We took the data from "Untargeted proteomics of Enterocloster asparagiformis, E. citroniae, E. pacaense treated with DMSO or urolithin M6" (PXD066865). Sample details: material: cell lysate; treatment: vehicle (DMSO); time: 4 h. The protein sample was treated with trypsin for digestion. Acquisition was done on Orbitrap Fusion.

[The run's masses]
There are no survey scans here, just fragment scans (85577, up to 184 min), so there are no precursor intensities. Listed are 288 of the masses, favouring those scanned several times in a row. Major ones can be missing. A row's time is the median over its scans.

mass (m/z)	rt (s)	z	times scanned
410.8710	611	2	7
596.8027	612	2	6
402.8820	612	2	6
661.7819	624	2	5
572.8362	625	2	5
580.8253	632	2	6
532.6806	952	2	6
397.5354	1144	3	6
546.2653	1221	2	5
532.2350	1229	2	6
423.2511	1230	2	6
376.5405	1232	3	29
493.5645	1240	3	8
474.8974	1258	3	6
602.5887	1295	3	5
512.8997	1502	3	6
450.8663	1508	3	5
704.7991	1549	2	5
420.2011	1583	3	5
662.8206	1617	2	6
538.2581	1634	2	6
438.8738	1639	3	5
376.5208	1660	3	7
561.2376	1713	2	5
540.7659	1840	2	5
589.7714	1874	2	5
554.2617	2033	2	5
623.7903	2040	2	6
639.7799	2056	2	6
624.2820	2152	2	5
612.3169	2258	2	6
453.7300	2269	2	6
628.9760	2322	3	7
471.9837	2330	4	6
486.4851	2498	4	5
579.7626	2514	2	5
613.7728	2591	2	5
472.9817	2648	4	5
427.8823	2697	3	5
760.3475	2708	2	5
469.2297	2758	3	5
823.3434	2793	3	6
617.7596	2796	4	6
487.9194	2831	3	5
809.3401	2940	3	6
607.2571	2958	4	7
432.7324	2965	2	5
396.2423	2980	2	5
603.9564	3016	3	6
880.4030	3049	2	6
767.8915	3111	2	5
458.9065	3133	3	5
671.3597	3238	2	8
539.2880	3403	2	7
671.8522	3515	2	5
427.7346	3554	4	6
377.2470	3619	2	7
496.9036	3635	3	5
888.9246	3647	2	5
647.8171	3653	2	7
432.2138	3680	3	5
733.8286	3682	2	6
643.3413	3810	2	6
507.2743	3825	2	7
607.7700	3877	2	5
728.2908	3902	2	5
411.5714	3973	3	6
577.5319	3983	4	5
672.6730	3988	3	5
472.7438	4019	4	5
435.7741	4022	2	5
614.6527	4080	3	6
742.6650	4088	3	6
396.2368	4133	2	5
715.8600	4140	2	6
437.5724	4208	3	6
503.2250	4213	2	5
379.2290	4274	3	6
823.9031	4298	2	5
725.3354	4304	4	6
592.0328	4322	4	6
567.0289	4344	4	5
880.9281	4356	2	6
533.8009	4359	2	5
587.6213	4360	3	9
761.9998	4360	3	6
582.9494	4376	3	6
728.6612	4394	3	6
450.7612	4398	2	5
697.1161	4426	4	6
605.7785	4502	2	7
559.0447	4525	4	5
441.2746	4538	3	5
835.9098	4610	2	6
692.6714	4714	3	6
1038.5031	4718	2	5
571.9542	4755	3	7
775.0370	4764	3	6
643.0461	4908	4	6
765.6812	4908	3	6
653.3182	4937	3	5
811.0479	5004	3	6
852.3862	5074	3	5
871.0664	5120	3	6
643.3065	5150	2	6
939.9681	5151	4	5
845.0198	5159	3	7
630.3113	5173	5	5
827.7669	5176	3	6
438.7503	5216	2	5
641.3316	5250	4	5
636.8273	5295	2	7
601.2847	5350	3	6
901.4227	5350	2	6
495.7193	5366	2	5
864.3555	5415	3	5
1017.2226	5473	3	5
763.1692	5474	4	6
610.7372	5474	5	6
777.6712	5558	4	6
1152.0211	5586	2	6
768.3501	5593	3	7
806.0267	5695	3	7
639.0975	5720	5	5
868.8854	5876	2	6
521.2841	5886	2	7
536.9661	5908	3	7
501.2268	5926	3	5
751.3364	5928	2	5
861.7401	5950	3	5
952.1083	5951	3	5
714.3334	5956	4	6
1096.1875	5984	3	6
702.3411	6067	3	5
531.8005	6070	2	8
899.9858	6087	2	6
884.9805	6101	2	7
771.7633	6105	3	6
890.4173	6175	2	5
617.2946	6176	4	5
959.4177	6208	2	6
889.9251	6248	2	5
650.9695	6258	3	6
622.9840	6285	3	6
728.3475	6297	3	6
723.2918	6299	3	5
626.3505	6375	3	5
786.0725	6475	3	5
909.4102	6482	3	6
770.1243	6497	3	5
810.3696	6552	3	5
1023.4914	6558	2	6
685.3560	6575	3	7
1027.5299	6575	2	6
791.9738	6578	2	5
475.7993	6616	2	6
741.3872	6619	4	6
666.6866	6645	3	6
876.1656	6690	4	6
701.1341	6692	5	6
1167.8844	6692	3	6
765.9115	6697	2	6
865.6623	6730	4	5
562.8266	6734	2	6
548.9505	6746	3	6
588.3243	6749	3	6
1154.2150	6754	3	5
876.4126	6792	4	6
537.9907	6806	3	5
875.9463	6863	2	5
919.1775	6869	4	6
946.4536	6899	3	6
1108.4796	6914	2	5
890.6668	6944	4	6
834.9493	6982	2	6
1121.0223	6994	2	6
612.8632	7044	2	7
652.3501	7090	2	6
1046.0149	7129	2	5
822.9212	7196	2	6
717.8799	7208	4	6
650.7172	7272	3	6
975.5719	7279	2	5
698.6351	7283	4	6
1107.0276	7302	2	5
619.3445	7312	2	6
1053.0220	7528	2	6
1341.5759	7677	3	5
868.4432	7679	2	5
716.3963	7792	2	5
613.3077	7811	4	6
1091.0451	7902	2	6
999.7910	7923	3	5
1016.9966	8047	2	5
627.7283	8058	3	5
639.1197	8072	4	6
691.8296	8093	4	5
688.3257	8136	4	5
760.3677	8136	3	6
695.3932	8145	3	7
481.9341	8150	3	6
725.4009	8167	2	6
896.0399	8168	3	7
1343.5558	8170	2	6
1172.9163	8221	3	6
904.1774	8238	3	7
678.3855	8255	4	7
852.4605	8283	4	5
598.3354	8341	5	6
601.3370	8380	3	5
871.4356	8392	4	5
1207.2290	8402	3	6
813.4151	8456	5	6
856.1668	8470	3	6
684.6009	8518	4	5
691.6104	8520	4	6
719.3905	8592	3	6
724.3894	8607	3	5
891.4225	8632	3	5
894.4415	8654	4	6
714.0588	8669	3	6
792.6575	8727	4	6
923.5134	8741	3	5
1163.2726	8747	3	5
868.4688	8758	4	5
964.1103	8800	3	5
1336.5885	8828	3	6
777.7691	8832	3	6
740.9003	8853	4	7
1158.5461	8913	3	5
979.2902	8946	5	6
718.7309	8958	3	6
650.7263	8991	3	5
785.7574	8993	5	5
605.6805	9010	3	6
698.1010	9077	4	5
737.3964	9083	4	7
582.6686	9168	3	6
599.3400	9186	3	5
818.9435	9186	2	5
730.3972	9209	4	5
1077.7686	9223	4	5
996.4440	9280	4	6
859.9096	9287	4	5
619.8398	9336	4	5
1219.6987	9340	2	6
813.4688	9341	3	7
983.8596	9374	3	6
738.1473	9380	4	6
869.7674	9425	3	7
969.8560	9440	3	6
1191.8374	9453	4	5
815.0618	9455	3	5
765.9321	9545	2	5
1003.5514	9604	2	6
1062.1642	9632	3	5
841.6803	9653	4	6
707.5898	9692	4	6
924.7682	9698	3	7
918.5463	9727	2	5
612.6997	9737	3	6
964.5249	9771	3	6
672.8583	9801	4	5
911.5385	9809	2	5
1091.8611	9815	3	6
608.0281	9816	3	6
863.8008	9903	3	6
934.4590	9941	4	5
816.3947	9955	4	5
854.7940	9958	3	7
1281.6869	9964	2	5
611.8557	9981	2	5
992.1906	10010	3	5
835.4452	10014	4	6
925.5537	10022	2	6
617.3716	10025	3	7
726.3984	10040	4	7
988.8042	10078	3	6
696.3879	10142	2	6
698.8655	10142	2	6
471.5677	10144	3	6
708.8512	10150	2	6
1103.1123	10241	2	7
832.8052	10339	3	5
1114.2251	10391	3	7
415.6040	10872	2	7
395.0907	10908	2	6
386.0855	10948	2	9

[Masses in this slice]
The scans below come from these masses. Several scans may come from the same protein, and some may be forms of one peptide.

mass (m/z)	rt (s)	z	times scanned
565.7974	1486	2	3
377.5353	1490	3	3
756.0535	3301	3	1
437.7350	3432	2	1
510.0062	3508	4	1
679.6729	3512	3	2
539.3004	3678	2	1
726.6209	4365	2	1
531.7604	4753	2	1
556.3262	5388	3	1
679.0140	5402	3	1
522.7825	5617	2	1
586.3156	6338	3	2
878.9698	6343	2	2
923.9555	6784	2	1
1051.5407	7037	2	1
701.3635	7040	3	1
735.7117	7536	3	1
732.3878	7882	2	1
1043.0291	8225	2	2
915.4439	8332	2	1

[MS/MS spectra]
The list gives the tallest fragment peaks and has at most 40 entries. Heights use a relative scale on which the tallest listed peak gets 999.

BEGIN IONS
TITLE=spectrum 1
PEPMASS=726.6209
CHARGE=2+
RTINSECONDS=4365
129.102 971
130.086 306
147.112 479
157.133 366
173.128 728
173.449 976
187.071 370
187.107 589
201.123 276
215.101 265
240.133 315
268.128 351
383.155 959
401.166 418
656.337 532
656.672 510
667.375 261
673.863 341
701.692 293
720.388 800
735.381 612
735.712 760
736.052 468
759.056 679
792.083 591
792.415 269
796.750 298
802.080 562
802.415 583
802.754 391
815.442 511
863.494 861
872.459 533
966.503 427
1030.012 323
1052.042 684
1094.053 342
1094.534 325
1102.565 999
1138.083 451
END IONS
Match: no reliable match

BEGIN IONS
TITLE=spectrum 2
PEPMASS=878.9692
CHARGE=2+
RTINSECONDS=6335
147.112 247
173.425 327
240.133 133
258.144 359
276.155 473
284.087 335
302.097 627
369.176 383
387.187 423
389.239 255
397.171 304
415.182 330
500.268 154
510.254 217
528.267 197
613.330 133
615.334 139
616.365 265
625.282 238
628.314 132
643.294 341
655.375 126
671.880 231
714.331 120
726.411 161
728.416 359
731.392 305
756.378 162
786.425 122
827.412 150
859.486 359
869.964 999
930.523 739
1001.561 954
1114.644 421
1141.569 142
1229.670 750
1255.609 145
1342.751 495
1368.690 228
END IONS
Match: EGDILDLAAKDNIIEK [99%]
From: Protein RecA (recA, C0CZ21, [Clostridium] asparagiforme)
Peak assignments: parent-H2O 2+ at 869.964; y9 at 1001.561; y11 at 1229.670; y8 at 930.523; b3 at 302.097; y12 at 1342.751; y2 at 276.155; a4 at 387.187; y10 at 1114.644; y2-H2O at 258.144; y7 at 859.486; y13 2+ at 728.416; b6 at 643.294; b3-H2O at 284.087; b4 at 415.182; y6 at 731.392; b4-H2O at 397.171; y5 at 616.365; y3 at 389.239; y1 at 147.112; b6-H2O at 625.282; y12 2+ at 671.880; b13 at 1368.690; b5-H2O at 510.254; b5 at 528.267; b7 at 756.378; a5 at 500.268; b8 at 827.412; b12 at 1255.609; b11 at 1141.569; y11 2+ at 615.334; b12 2+ at 628.314

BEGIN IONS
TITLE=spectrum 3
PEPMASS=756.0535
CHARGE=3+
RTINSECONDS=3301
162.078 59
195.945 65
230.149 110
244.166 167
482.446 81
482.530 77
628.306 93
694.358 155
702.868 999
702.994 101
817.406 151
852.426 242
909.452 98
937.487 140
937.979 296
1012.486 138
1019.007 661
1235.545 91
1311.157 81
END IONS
Match: TKYGLAPSHEGLPQREEEPK [90%]
From: Protein RecA (recA, C0CZ21, [Clostridium] asparagiforme)
Peak assignments: y18 2+ at 1019.007; y15 2+ at 852.426; y2 at 244.166; y17 2+ at 937.487; y8 at 1012.486; b2 at 230.149

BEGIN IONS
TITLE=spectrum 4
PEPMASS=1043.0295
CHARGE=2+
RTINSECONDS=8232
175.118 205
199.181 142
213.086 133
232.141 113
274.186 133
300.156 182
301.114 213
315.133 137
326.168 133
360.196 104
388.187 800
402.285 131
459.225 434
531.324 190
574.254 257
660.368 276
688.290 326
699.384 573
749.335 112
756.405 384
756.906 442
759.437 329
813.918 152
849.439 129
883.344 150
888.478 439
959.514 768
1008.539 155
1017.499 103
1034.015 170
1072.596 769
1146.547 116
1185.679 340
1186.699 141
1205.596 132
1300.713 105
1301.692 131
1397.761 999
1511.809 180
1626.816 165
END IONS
Match: (-17.03)-QYLADNPDILAEVEEKVR [99%]
From: Protein RecA (recA, C0CZ21, [Clostridium] asparagiforme)
Peak assignments: y12 at 1397.761; b3 at 388.187; y9 at 1072.596; y8 at 959.514; y12 2+ at 699.384; y13 2+ 13C at 756.906; y7 at 888.478; b4 at 459.225; y13 2+ at 756.405; y10 at 1185.679; y6 at 759.437; b6 at 688.290; y5 at 660.368; b5 at 574.254; int. ADN at 301.114; y1 at 175.118; y4 at 531.324; int. LAD at 300.156; y13 at 1511.809; parent-H2O 2+ at 1034.015; y14 at 1626.816; y14 2+ at 813.918; b8-NH3 at 883.344; int. PD at 213.086; int. PDI at 326.168; y2 at 274.186; y3 at 402.285; y15 2+ at 849.439; y11 at 1300.713; a3 at 360.196

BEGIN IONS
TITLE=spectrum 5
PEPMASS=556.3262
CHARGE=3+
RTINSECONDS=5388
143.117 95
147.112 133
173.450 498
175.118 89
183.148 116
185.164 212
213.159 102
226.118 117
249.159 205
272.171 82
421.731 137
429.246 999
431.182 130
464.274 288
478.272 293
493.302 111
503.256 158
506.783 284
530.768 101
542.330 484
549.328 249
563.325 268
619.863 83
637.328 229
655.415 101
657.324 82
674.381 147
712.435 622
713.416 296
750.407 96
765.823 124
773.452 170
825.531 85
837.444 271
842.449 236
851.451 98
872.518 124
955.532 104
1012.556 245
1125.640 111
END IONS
Match: LKRWEELGILPGGAK [99%]
From: Carbon monoxide dehydrogenase (cooS, C0D869, [Clostridium] asparagiforme)
Peak assignments: y5 at 429.246; y8 at 712.435; y6 at 542.330; b5 at 713.416; b7 2+ at 478.272; b8 2+ at 506.783; b9 2+ at 563.325; b8 at 1012.556; b6 at 842.449; b6 2+ at 421.731; y1 at 147.112; b9 at 1125.640; b7 at 955.532; y7 at 655.415; b10 2+ at 619.863

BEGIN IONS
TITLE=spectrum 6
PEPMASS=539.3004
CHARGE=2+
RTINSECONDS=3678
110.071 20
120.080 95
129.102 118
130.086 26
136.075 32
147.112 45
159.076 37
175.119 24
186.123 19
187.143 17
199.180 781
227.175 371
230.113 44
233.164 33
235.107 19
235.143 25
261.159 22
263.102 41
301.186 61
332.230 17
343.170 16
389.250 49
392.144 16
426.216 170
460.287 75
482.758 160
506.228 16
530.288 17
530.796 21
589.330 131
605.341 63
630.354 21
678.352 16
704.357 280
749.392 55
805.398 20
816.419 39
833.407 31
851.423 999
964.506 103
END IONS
Match: LLFDEAGGKK [99%]
From: Protein RecA (recA, C0CZ21, [Clostridium] asparagiforme)
Peak assignments: y8 at 851.423; a2 at 199.180; b2 at 227.175; y7 at 704.357; y8 2+ at 426.216; y9 2+ at 482.758; y6 at 589.330; y1-H2O at 129.102; y9 at 964.506; immonium F at 120.080; y5 at 460.287; y4 at 389.250; y1 at 147.112; int. FD at 263.102; int. LF-CO at 233.164; y8-H2O at 833.407; y1-NH3 at 130.086; int. LF at 261.159; int. GK at 186.123; int. FD-CO at 235.107; y3 at 332.230; int. FDE at 392.144

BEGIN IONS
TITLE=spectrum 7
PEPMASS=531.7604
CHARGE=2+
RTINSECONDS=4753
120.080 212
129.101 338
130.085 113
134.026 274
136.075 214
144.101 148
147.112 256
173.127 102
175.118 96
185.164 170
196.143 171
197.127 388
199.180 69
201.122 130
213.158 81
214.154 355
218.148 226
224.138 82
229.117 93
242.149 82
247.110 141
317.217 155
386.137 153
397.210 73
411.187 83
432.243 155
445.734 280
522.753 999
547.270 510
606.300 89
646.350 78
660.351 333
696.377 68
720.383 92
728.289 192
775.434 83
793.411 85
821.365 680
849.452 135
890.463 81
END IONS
Match: QIC[+58.0055]LDDVAK [90%]
From: Carbon monoxide dehydrogenase (cooS, C0D869, [Clostridium] asparagiforme)
Peak assignments: parent-H2O 2+ at 522.753; y7 at 821.365; y5 at 547.270; a2 at 214.154; y1-H2O at 129.101; y6 at 660.351; y1 at 147.112; y2 at 218.148; b6-H2O at 728.289; y4 at 432.243; y3 at 317.217; b3-NH3 at 386.137; y2-NH3 at 201.122; y1-NH3 at 130.085; int. LD at 229.117; y7 2+ at 411.187; b2-H2O at 224.138; b2 at 242.149

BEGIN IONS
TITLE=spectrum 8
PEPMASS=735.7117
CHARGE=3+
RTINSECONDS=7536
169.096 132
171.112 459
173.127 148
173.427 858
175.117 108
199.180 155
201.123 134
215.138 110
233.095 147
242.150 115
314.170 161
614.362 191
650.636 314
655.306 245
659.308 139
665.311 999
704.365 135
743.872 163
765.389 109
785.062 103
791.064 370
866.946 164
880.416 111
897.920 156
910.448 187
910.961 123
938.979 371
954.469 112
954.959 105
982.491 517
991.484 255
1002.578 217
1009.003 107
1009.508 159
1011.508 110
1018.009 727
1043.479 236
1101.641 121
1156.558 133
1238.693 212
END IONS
Match: AVASGSGC[+58.0055]YIHVIETTALNLK [90%]
From: Carbon monoxide dehydrogenase (cooS, C0D869, [Clostridium] asparagiforme)
Peak assignments: y19 2+ at 1018.009; y18 2+ at 982.491; b2 at 171.112; y17 2+ at 938.979; y9 at 1002.578; y11 at 1238.693; y16 2+ at 910.448; y15 2+ at 866.946; y19-NH3 2+ at 1009.508; y10 at 1101.641; b3 at 242.150; y19-H2O 2+ at 1009.003

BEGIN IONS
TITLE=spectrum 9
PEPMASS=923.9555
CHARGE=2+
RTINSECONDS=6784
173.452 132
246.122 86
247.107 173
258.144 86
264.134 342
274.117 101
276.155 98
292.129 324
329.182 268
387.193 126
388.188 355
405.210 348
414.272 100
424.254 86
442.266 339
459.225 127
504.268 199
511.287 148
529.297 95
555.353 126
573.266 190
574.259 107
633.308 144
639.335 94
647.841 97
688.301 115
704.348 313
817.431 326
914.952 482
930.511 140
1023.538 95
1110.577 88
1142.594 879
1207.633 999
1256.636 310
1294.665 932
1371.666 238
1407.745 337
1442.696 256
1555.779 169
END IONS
Match: QYLADNPDILAEVEEK [99%]
From: Protein RecA (recA, C0CZ21, [Clostridium] asparagiforme)
Peak assignments: y10 at 1142.594; parent-H2O 2+ at 914.952; b3-NH3 at 388.188; b3 at 405.210; a2 at 264.134; y7 at 817.431; b2 at 292.129; y6 at 704.348; y11 at 1256.636; b13 at 1442.696; y12 at 1371.666; y4 at 504.268; b5-H2O at 573.266; y14 at 1555.779; y5 at 633.308; y8 at 930.511; b4-NH3 at 459.225; y3-H2O at 387.193; b6-NH3 at 688.301; b5-NH3 at 574.259; b2-H2O at 274.117; y2 at 276.155; int. PDILAE at 639.335; y2-H2O at 258.144

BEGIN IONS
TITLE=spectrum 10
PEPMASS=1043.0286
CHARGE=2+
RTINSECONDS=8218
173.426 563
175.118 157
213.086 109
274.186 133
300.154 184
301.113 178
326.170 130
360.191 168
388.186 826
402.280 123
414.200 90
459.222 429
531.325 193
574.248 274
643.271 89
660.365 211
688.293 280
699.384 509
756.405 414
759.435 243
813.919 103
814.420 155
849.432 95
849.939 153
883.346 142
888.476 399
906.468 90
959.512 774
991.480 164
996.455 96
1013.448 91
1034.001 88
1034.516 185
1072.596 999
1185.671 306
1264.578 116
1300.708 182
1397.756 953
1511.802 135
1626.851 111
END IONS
Same precursor as scan 4 and at about the same time. Recurring here: scan 4's y10, y11, y12, y12 2+, y13, y13 2+, y14 2+ and y15 2+.
Match: (-17.03)-QYLADNPDILAEVEEKVR [99%]
From: Protein RecA (recA, C0CZ21, [Clostridium] asparagiforme)
Peak assignments: y9 at 1072.596; y12 at 1397.756; b3 at 388.186; y8 at 959.512; y12 2+ at 699.384; b4 at 459.222; y13 2+ at 756.405; y7 at 888.476; y10 at 1185.671; b6 at 688.293; b5 at 574.248; y6 at 759.435; y5 at 660.365; y4 at 531.325; parent-NH3 2+ at 1034.516; int. LAD at 300.154; y11 at 1300.708; int. ADN at 301.113; a3 at 360.191; y1 at 175.118; y14 2+ 13C at 814.420; y15 2+ 13C at 849.939; b8-NH3 at 883.346; y13 at 1511.802; y2 at 274.186; int. PDI at 326.170; y3 at 402.280; int. PD at 213.086; y14 2+ at 813.919; y15 2+ at 849.432; b9 at 1013.448; int. LADN at 414.200

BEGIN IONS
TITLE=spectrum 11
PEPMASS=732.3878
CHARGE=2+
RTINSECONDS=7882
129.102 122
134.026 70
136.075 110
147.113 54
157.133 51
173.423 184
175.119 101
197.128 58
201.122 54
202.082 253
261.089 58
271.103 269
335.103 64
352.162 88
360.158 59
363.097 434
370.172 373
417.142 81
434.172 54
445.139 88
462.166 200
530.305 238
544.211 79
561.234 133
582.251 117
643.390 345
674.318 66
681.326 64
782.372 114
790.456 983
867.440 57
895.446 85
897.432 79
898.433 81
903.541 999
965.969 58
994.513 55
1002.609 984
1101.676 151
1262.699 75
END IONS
Match: SNC[+58.0055]VVIFINQLR [90%]
From: Protein RecA (recA, C0CZ21, [Clostridium] asparagiforme)
Peak assignments: y7 at 903.541; y8 at 1002.609; y6 at 790.456; b3 at 363.097; y5 at 643.390; b2 at 202.082; y4 at 530.305; b4 at 462.166; y9 at 1101.676; b5 at 561.234; y1 at 175.119; b4-NH3 at 445.139; b5-NH3 at 544.211; y10 at 1262.699; b6 at 674.318; a3 at 335.103; int. C[+58.0055]VV at 360.158; int. C[+58.0055]V at 261.089; a4 at 434.172

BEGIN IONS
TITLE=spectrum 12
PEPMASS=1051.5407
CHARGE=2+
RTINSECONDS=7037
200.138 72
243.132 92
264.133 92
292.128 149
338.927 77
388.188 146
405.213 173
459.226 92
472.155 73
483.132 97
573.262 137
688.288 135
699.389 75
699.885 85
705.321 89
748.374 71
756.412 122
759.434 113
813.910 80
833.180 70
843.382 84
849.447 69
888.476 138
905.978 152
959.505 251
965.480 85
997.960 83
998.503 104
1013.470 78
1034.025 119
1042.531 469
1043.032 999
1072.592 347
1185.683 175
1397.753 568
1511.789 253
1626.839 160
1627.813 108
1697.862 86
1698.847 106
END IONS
Relative to scan 4, the neutral mass is about 17.02 Da heavier. Shared peaks include scan 4's y10, y12, y12 2+, y13, y13 2+, y14, y14 2+ and y15 2+. Shifted by that mass: that scan's b3 to 405.213, b6 to 705.321.
Match: QYLADNPDILAEVEEKVR [99%]
From: Protein RecA (recA, C0CZ21, [Clostridium] asparagiforme)
Peak assignments: parent-NH3 2+ at 1043.032; y12 at 1397.753; parent-H2O 2+ at 1042.531; y9 at 1072.592; y13 at 1511.789; y8 at 959.505; y10 at 1185.683; b3 at 405.213; y14 at 1626.839; y16 2+ at 905.978; b2 at 292.128; b3-NH3 at 388.188; y7 at 888.476; b5-H2O at 573.262; b6-NH3 at 688.288; y13 2+ at 756.412; y6 at 759.434; b4-NH3 at 459.226; a2 at 264.133; b6 at 705.321; y15 at 1697.862; y12 2+ 13C at 699.885; y14 2+ at 813.910; b9-NH3 at 1013.470; y12 2+ at 699.389; y15 2+ at 849.447

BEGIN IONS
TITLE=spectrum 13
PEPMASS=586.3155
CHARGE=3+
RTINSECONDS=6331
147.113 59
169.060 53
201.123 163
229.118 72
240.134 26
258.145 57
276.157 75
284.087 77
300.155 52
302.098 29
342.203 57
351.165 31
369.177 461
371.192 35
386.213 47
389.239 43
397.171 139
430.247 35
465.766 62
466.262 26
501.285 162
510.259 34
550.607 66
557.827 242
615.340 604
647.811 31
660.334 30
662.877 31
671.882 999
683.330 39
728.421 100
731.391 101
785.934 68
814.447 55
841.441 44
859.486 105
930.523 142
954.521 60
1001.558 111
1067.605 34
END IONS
The same neutral mass as scan 2, at another charge and at about the same time. Recurring here: scan 2's y3, y6, y7, y8, y9, y11 2+, y12 2+ and y13 2+.
Match: EGDILDLAAKDNIIEK [99%]
From: Protein RecA (recA, C0CZ21, [Clostridium] asparagiforme)
Peak assignments: y12 2+ at 671.882; y11 2+ at 615.340; y10 2+ at 557.827; int. DI-CO at 201.123; y9 2+ at 501.285; y8 at 930.523; b4-H2O at 397.171; y9 at 1001.558; y7 at 859.486; y6 at 731.391; y13 2+ at 728.421; b3-H2O at 284.087; y2 at 276.157; int. DI at 229.118; y14 2+ at 785.934; y8 2+ at 465.766; y1 at 147.113; y2-H2O at 258.145; int. DIL at 342.203; y15 2+ at 814.447; b2-H2O at 169.060; int. DLA at 300.155; y3 at 389.239; y7 2+ at 430.247; int. DLAA at 371.192; b5-H2O at 510.259; y12-H2O 2+ at 662.877; b3 at 302.098

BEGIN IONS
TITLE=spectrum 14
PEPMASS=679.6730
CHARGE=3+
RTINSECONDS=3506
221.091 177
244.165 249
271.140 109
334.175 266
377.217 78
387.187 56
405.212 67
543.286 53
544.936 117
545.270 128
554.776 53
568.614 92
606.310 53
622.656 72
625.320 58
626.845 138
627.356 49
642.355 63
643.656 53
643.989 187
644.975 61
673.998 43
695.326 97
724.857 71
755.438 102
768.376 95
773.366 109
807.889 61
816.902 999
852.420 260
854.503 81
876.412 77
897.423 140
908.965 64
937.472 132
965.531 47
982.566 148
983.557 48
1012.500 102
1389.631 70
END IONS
Against scan 3, the neutral mass is about 229.14 Da lighter. The peaks in common include scan 3's y2, y8, y15 2+ and y17 2+.
Match: YGLAPSHEGLPQREEEPK [90%]
From: Protein RecA (recA, C0CZ21, [Clostridium] asparagiforme)
Peak assignments: y14 2+ at 816.902; b3 at 334.175; y15 2+ at 852.420; y2 at 244.165; b2 at 221.091; b16 2+ at 897.423; y17 2+ at 937.472; y8 at 1012.500; b14 2+ at 768.376; y15 3+ at 568.614; a4 at 377.217; y12 2+ at 724.857; b4 at 405.212; y16 2+ at 908.965; y14-H2O 2+ at 807.889; y17 3+ at 625.320; y16 3+ at 606.310; parent-NH3 3+ at 673.998

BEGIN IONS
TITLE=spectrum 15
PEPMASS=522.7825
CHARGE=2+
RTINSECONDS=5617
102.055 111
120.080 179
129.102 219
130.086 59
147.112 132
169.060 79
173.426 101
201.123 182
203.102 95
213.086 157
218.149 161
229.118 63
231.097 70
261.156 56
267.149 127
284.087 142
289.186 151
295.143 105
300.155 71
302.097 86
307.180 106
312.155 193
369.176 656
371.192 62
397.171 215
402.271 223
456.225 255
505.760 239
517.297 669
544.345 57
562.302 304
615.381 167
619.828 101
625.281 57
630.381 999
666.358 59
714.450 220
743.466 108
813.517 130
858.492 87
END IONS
Relative to scan 2, the neutral mass is about 712.37 Da lighter. The peaks in common include scan 2's b3 and y1. Shifted by that mass: scan 2's y8 to 218.149 (y2 here), y9 to 289.186 (y3 here), y10 to 402.271 (y4 here), y11 to 517.297 (y5 here), y12 to 630.381 (y6 here).
Match: EGDILDLAAK [99%]
From: Protein RecA (recA, C0CZ21, [Clostridium] asparagiforme)
Peak assignments: y6 at 630.381; y5 at 517.297; y4 at 402.271; y1-H2O at 129.102; b4-H2O at 397.171; y2-NH3 at 201.123; y2 at 218.149; y3 at 289.186; b3-H2O at 284.087; y1 at 147.112; a1 at 102.055; y7 at 743.466; y6-NH3 2+ at 307.180; y8 at 858.492; b3 at 302.097; b2-H2O at 169.060; int. DLA at 300.155; int. DI at 229.118; int. DLAA at 371.192; y1-NH3 at 130.086; b6-H2O at 625.281

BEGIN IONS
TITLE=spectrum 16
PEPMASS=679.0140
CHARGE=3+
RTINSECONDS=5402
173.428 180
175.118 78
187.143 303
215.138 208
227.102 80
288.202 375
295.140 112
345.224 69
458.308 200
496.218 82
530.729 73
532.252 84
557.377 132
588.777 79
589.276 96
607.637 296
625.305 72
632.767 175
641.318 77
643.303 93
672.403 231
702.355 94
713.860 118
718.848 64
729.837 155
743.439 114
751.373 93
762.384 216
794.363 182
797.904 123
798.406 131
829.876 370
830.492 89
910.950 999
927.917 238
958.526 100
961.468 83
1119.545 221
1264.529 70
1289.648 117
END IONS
Match: ITPEAPHGIC[+58.0055]GASADVIVAR [90%]
From: Carbon monoxide dehydrogenase (cooS, C0D869, [Clostridium] asparagiforme)
Peak assignments: y18 2+ at 910.950; a2 at 187.143; y18 3+ at 607.637; y6 at 672.403; y11 at 1119.545; y15 2+ at 762.384; b2 at 215.138; y4 at 458.308; y5 at 557.377; y16 2+ 13C at 798.406; y16 2+ at 797.904; y14 2+ at 713.860; y13 at 1289.648; y7 at 743.439; y10 at 958.526; int. PEAPHG at 589.276; int. PEAPH at 532.252; y19 2+ at 961.468; int. PE at 227.102; y1 at 175.118; y19 3+ at 641.318; y3 at 345.224

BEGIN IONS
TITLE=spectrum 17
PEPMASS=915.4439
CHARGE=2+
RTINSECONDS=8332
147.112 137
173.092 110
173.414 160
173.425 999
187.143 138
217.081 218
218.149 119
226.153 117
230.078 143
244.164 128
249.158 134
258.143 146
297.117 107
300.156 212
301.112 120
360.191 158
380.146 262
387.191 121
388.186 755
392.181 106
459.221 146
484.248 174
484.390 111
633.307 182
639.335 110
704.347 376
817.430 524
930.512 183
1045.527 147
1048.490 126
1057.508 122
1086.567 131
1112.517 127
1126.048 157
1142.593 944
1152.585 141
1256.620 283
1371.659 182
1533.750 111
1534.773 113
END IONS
Compared with scan 9, the neutral mass is about 17.02 Da lighter. Recurring here: scan 9's y5, y6, y7, y8, y10, y11 and y12. Shifted by that mass: that scan's b3 to 388.186.
Match: (-17.03)-QYLADNPDILAEVEEK [99%]
From: Protein RecA (recA, C0CZ21, [Clostridium] asparagiforme)
Peak assignments: y10 at 1142.593; b3 at 388.186; y7 at 817.430; y6 at 704.347; y11 at 1256.620; int. LAD at 300.156; y8 at 930.512; y5 at 633.307; y12 at 1371.659; a3 at 360.191; y9 at 1045.527; b4 at 459.221; y2-H2O at 258.143; int. DN at 230.078; y1 at 147.112; y3-H2O at 387.191; int. ADN at 301.112; int. PDILAE at 639.335

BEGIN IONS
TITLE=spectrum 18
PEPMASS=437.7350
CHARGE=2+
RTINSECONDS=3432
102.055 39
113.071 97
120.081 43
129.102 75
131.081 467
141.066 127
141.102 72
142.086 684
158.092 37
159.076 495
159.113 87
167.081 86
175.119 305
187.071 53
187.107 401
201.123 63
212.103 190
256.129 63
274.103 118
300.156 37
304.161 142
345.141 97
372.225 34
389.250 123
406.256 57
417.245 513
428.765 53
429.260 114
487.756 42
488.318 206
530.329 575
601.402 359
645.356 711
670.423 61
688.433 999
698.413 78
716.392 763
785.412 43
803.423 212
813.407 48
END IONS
Match: ASADILER [99%]
From: Carbon monoxide dehydrogenase (cooS, C0D869, [Clostridium] asparagiforme)
Peak assignments: y6 at 716.392; y5 at 645.356; y4 at 530.329; y3 at 417.245; b2 at 159.076; a2 at 131.081; y1 at 175.119; y7 at 803.423; b3-H2O at 212.103; y2 at 304.161; b2-H2O at 141.066; int. SAD at 274.103; b4 at 345.141; int. AD at 187.071; y7-H2O at 785.412; immonium E at 102.055; y1-NH3 at 158.092; int. ADI at 300.156

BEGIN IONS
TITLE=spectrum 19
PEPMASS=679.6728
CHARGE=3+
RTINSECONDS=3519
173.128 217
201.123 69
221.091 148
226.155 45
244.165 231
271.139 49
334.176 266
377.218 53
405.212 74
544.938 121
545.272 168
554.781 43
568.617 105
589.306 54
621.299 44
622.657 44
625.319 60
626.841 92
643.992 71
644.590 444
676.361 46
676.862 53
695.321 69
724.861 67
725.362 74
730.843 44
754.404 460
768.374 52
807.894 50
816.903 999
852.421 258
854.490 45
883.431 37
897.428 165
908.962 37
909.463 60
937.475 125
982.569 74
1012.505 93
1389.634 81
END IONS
The same precursor as scan 14 and at about the same time. Recurring here: that scan's y8, y12 2+, y14 2+, y15 2+, y15 3+, y16 2+, y17 2+ and y17 3+.
Match: YGLAPSHEGLPQREEEPK [90%]
From: Protein RecA (recA, C0CZ21, [Clostridium] asparagiforme)
Peak assignments: y14 2+ at 816.903; b3 at 334.176; y15 2+ at 852.421; y2 at 244.165; b16 2+ at 897.428; b2 at 221.091; y17 2+ at 937.475; y15 3+ at 568.617; y8 at 1012.505; b4 at 405.212; y12 2+ 13C at 725.362; y12 2+ at 724.861; y16 2+ 13C at 909.463; y17 3+ at 625.319; a4 at 377.218; b14 2+ at 768.374; y14-H2O 2+ at 807.894; y2-H2O at 226.155; int. PSHEGL at 621.299; y9-NH3 2+ at 554.781; y16 2+ at 908.962

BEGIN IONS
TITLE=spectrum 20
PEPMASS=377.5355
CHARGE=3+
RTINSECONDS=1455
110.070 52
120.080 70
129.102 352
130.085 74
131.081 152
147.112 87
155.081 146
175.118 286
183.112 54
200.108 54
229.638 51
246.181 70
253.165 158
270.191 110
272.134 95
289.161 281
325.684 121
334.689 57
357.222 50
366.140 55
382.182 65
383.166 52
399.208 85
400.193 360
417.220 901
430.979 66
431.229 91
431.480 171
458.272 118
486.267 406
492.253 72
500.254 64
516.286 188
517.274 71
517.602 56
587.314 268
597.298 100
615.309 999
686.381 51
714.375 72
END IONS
Match: LRSEEVQNR [99%]
From: Carbon monoxide dehydrogenase (cooS, C0D869, [Clostridium] asparagiforme)
Peak assignments: b5 at 615.309; y3 at 417.220; b4 at 486.267; y3-NH3 at 400.193; y1 at 175.118; y2 at 289.161; a5 at 587.314; y4 at 516.286; b2-NH3 at 253.165; a4 at 458.272; b2 at 270.191; b5-H2O at 597.298; y2-NH3 at 272.134; y3-H2O at 399.208; b6 at 714.375; y8-H2O 2+ at 500.254; a6 at 686.381; b3 at 357.222

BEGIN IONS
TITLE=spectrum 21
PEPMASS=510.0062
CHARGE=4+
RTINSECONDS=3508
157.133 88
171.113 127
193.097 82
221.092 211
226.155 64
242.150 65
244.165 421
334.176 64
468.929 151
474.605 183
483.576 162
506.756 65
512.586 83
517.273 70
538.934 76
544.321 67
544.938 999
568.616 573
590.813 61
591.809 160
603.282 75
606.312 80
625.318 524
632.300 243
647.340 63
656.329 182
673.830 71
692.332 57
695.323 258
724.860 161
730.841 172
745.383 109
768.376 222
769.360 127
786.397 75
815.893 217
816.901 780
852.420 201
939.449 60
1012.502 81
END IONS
The same neutral mass as scan 19, at another charge and at about the same time. Shared peaks include that scan's b14 2+, y2, y8, y12 2+, y14 2+, y15 2+, y15 3+ and y17 3+.
Match: YGLAPSHEGLPQREEEPK [99%]
From: Protein RecA (recA, C0CZ21, [Clostridium] asparagiforme)
Peak assignments: y14 3+ at 544.938; y14 2+ at 816.901; y15 3+ at 568.616; y17 3+ at 625.318; y2 at 244.165; b14 2+ at 768.376; b2 at 221.092; y15 2+ at 852.420; y11 2+ at 656.329; y12 3+ at 483.576; y12 2+ at 724.860; y10 2+ at 591.809; int. GL at 171.113; b14 3+ at 512.586; a2 at 193.097; y8 at 1012.502; y16 3+ at 606.312; y8 2+ at 506.756; int. GLA at 242.150; b3 at 334.176; y2-H2O at 226.155
Further peaks fit a co-eluting peptide: ALKSEEQLDDNLR, 3+, precursor 510.93. Ions: y4 at 517.273; y5 at 632.300; y6 at 745.383; b7 at 786.397

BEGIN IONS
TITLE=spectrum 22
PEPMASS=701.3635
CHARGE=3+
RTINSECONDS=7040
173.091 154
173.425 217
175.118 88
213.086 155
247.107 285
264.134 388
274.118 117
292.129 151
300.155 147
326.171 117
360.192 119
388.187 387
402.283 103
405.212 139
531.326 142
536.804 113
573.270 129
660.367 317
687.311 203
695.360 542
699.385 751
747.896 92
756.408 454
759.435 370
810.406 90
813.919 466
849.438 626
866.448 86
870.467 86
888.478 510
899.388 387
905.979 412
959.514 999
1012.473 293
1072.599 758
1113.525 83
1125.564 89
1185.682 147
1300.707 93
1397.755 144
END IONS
Same neutral mass as scan 12, in a different charge state and at about the same time. Recurring here: that scan's y9, y10, y12, y12 2+, y13 2+, y14 2+, y15 2+ and y16 2+.
Match: QYLADNPDILAEVEEKVR [99%]
From: Protein RecA (recA, C0CZ21, [Clostridium] asparagiforme)
Peak assignments: y8 at 959.514; y9 at 1072.599; y12 2+ at 699.385; y15 2+ at 849.438; parent-H2O 3+ at 695.360; y7 at 888.478; y14 2+ at 813.919; y13 2+ at 756.408; y16 2+ at 905.979; a2 at 264.134; b8-H2O at 899.388; b3-NH3 at 388.187; y6 at 759.435; y5 at 660.367; b9-H2O at 1012.473; b6-H2O at 687.311; int. PD at 213.086; b2 at 292.129; int. LAD at 300.155; y10 at 1185.682; y12 at 1397.755; y4 at 531.326; b3 at 405.212; b5-H2O at 573.270; int. PDI at 326.171; b2-H2O at 274.118; y9 2+ at 536.804; y3 at 402.283; y11 at 1300.707; y13-NH3 2+ at 747.896; b10-H2O at 1125.564; y1 at 175.118; y7-H2O at 870.467

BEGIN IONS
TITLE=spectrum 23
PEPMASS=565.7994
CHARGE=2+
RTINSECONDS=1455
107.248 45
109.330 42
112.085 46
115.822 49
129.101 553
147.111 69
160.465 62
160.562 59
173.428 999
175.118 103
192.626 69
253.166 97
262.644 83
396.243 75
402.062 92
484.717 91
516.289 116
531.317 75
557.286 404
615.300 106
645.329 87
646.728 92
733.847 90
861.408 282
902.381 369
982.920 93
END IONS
The same neutral mass as scan 20, at another charge and at about the same time. The peaks in common include scan 20's b5, y1 and y4.
Match: LRSEEVQNR [98%]
From: Carbon monoxide dehydrogenase (cooS, C0D869, [Clostridium] asparagiforme)
Peak assignments: parent-NH3 2+ at 557.286; y7 at 861.408; y4 at 516.289; b5 at 615.300; y1 at 175.118; b2-NH3 at 253.166; y5 at 645.329; immonium R-NH3 at 112.085

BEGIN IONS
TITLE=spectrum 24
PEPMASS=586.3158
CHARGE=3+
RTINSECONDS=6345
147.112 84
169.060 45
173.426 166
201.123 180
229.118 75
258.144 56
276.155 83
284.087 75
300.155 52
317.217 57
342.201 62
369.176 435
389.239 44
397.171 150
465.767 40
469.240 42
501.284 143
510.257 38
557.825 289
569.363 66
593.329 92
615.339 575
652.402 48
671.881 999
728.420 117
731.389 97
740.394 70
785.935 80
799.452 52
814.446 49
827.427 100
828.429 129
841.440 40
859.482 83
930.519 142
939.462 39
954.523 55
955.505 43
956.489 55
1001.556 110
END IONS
The same precursor as scan 13 and at about the same time. Recurring here: scan 13's y9, y9 2+, y10 2+, y11 2+, y12 2+, y13 2+, y14 2+ and y15 2+.
Match: EGDILDLAAKDNIIEK [99%]
From: Protein RecA (recA, C0CZ21, [Clostridium] asparagiforme)
Peak assignments: y12 2+ at 671.881; y11 2+ at 615.339; y10 2+ at 557.825; int. DI-CO at 201.123; b4-H2O at 397.171; y9 2+ at 501.284; y8 at 930.519; y13 2+ at 728.420; y9 at 1001.556; y6 at 731.389; y1 at 147.112; y2 at 276.155; y7 at 859.482; y14 2+ at 785.935; int. DI at 229.118; b3-H2O at 284.087; int. DIL at 342.201; y2-H2O at 258.144; int. DLA at 300.155; y15 2+ at 814.446; b2-H2O at 169.060; y3 at 389.239; y8 2+ at 465.767; b5-H2O at 510.257
Further peaks fit a co-eluting peptide: KLVEVTEQSFFEGIK, 3+, precursor 585.32. Ions: y3 at 317.217; b5 at 569.363; y5 at 593.329; y6 at 740.394; b7 at 799.452; y7 at 827.427

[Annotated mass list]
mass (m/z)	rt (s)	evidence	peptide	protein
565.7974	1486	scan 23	LRSEEVQNR	cooS
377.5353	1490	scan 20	LRSEEVQNR	cooS
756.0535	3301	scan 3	TKYGLAPSHEGLPQREEEPK	recA
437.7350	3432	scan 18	ASADILER	cooS
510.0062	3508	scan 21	YGLAPSHEGLPQREEEPK	recA
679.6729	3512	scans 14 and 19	YGLAPSHEGLPQREEEPK	recA
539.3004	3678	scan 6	LLFDEAGGKK	recA
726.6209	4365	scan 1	no label	-
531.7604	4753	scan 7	QIC[+58.0055]LDDVAK	cooS
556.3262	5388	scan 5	LKRWEELGILPGGAK	cooS
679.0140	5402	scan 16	ITPEAPHGIC[+58.0055]GASADVIVAR	cooS
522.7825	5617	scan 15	EGDILDLAAK	recA
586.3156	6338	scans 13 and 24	EGDILDLAAKDNIIEK	recA
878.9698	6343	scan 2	EGDILDLAAKDNIIEK	recA
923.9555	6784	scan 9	QYLADNPDILAEVEEK	recA
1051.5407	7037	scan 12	QYLADNPDILAEVEEKVR	recA
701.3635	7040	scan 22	QYLADNPDILAEVEEKVR	recA
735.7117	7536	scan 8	AVASGSGC[+58.0055]YIHVIETTALNLK	cooS
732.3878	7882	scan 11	SNC[+58.0055]VVIFINQLR	recA
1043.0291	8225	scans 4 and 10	(-17.03)-QYLADNPDILAEVEEKVR	recA
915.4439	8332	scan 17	(-17.03)-QYLADNPDILAEVEEK	recA

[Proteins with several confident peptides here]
- Scans 2, 3, 4, 6, 9, 10, 11, 12, 13, 14, 15, 17, 19, 21, 22 and 24: 8 peptides of Protein RecA (recA, C0CZ21, [Clostridium] asparagiforme). These scans cover residues 206-217, 292-307 and 328-375 of its 375 residues.
- Scans 5, 7, 8, 16, 18, 20 and 23: 6 peptides of Carbon monoxide dehydrogenase (cooS, C0D869, [Clostridium] asparagiforme). These scans cover residues 103-122, 127-147, 211-225, 312-320, 396-404 and 653-660 of its 671 residues.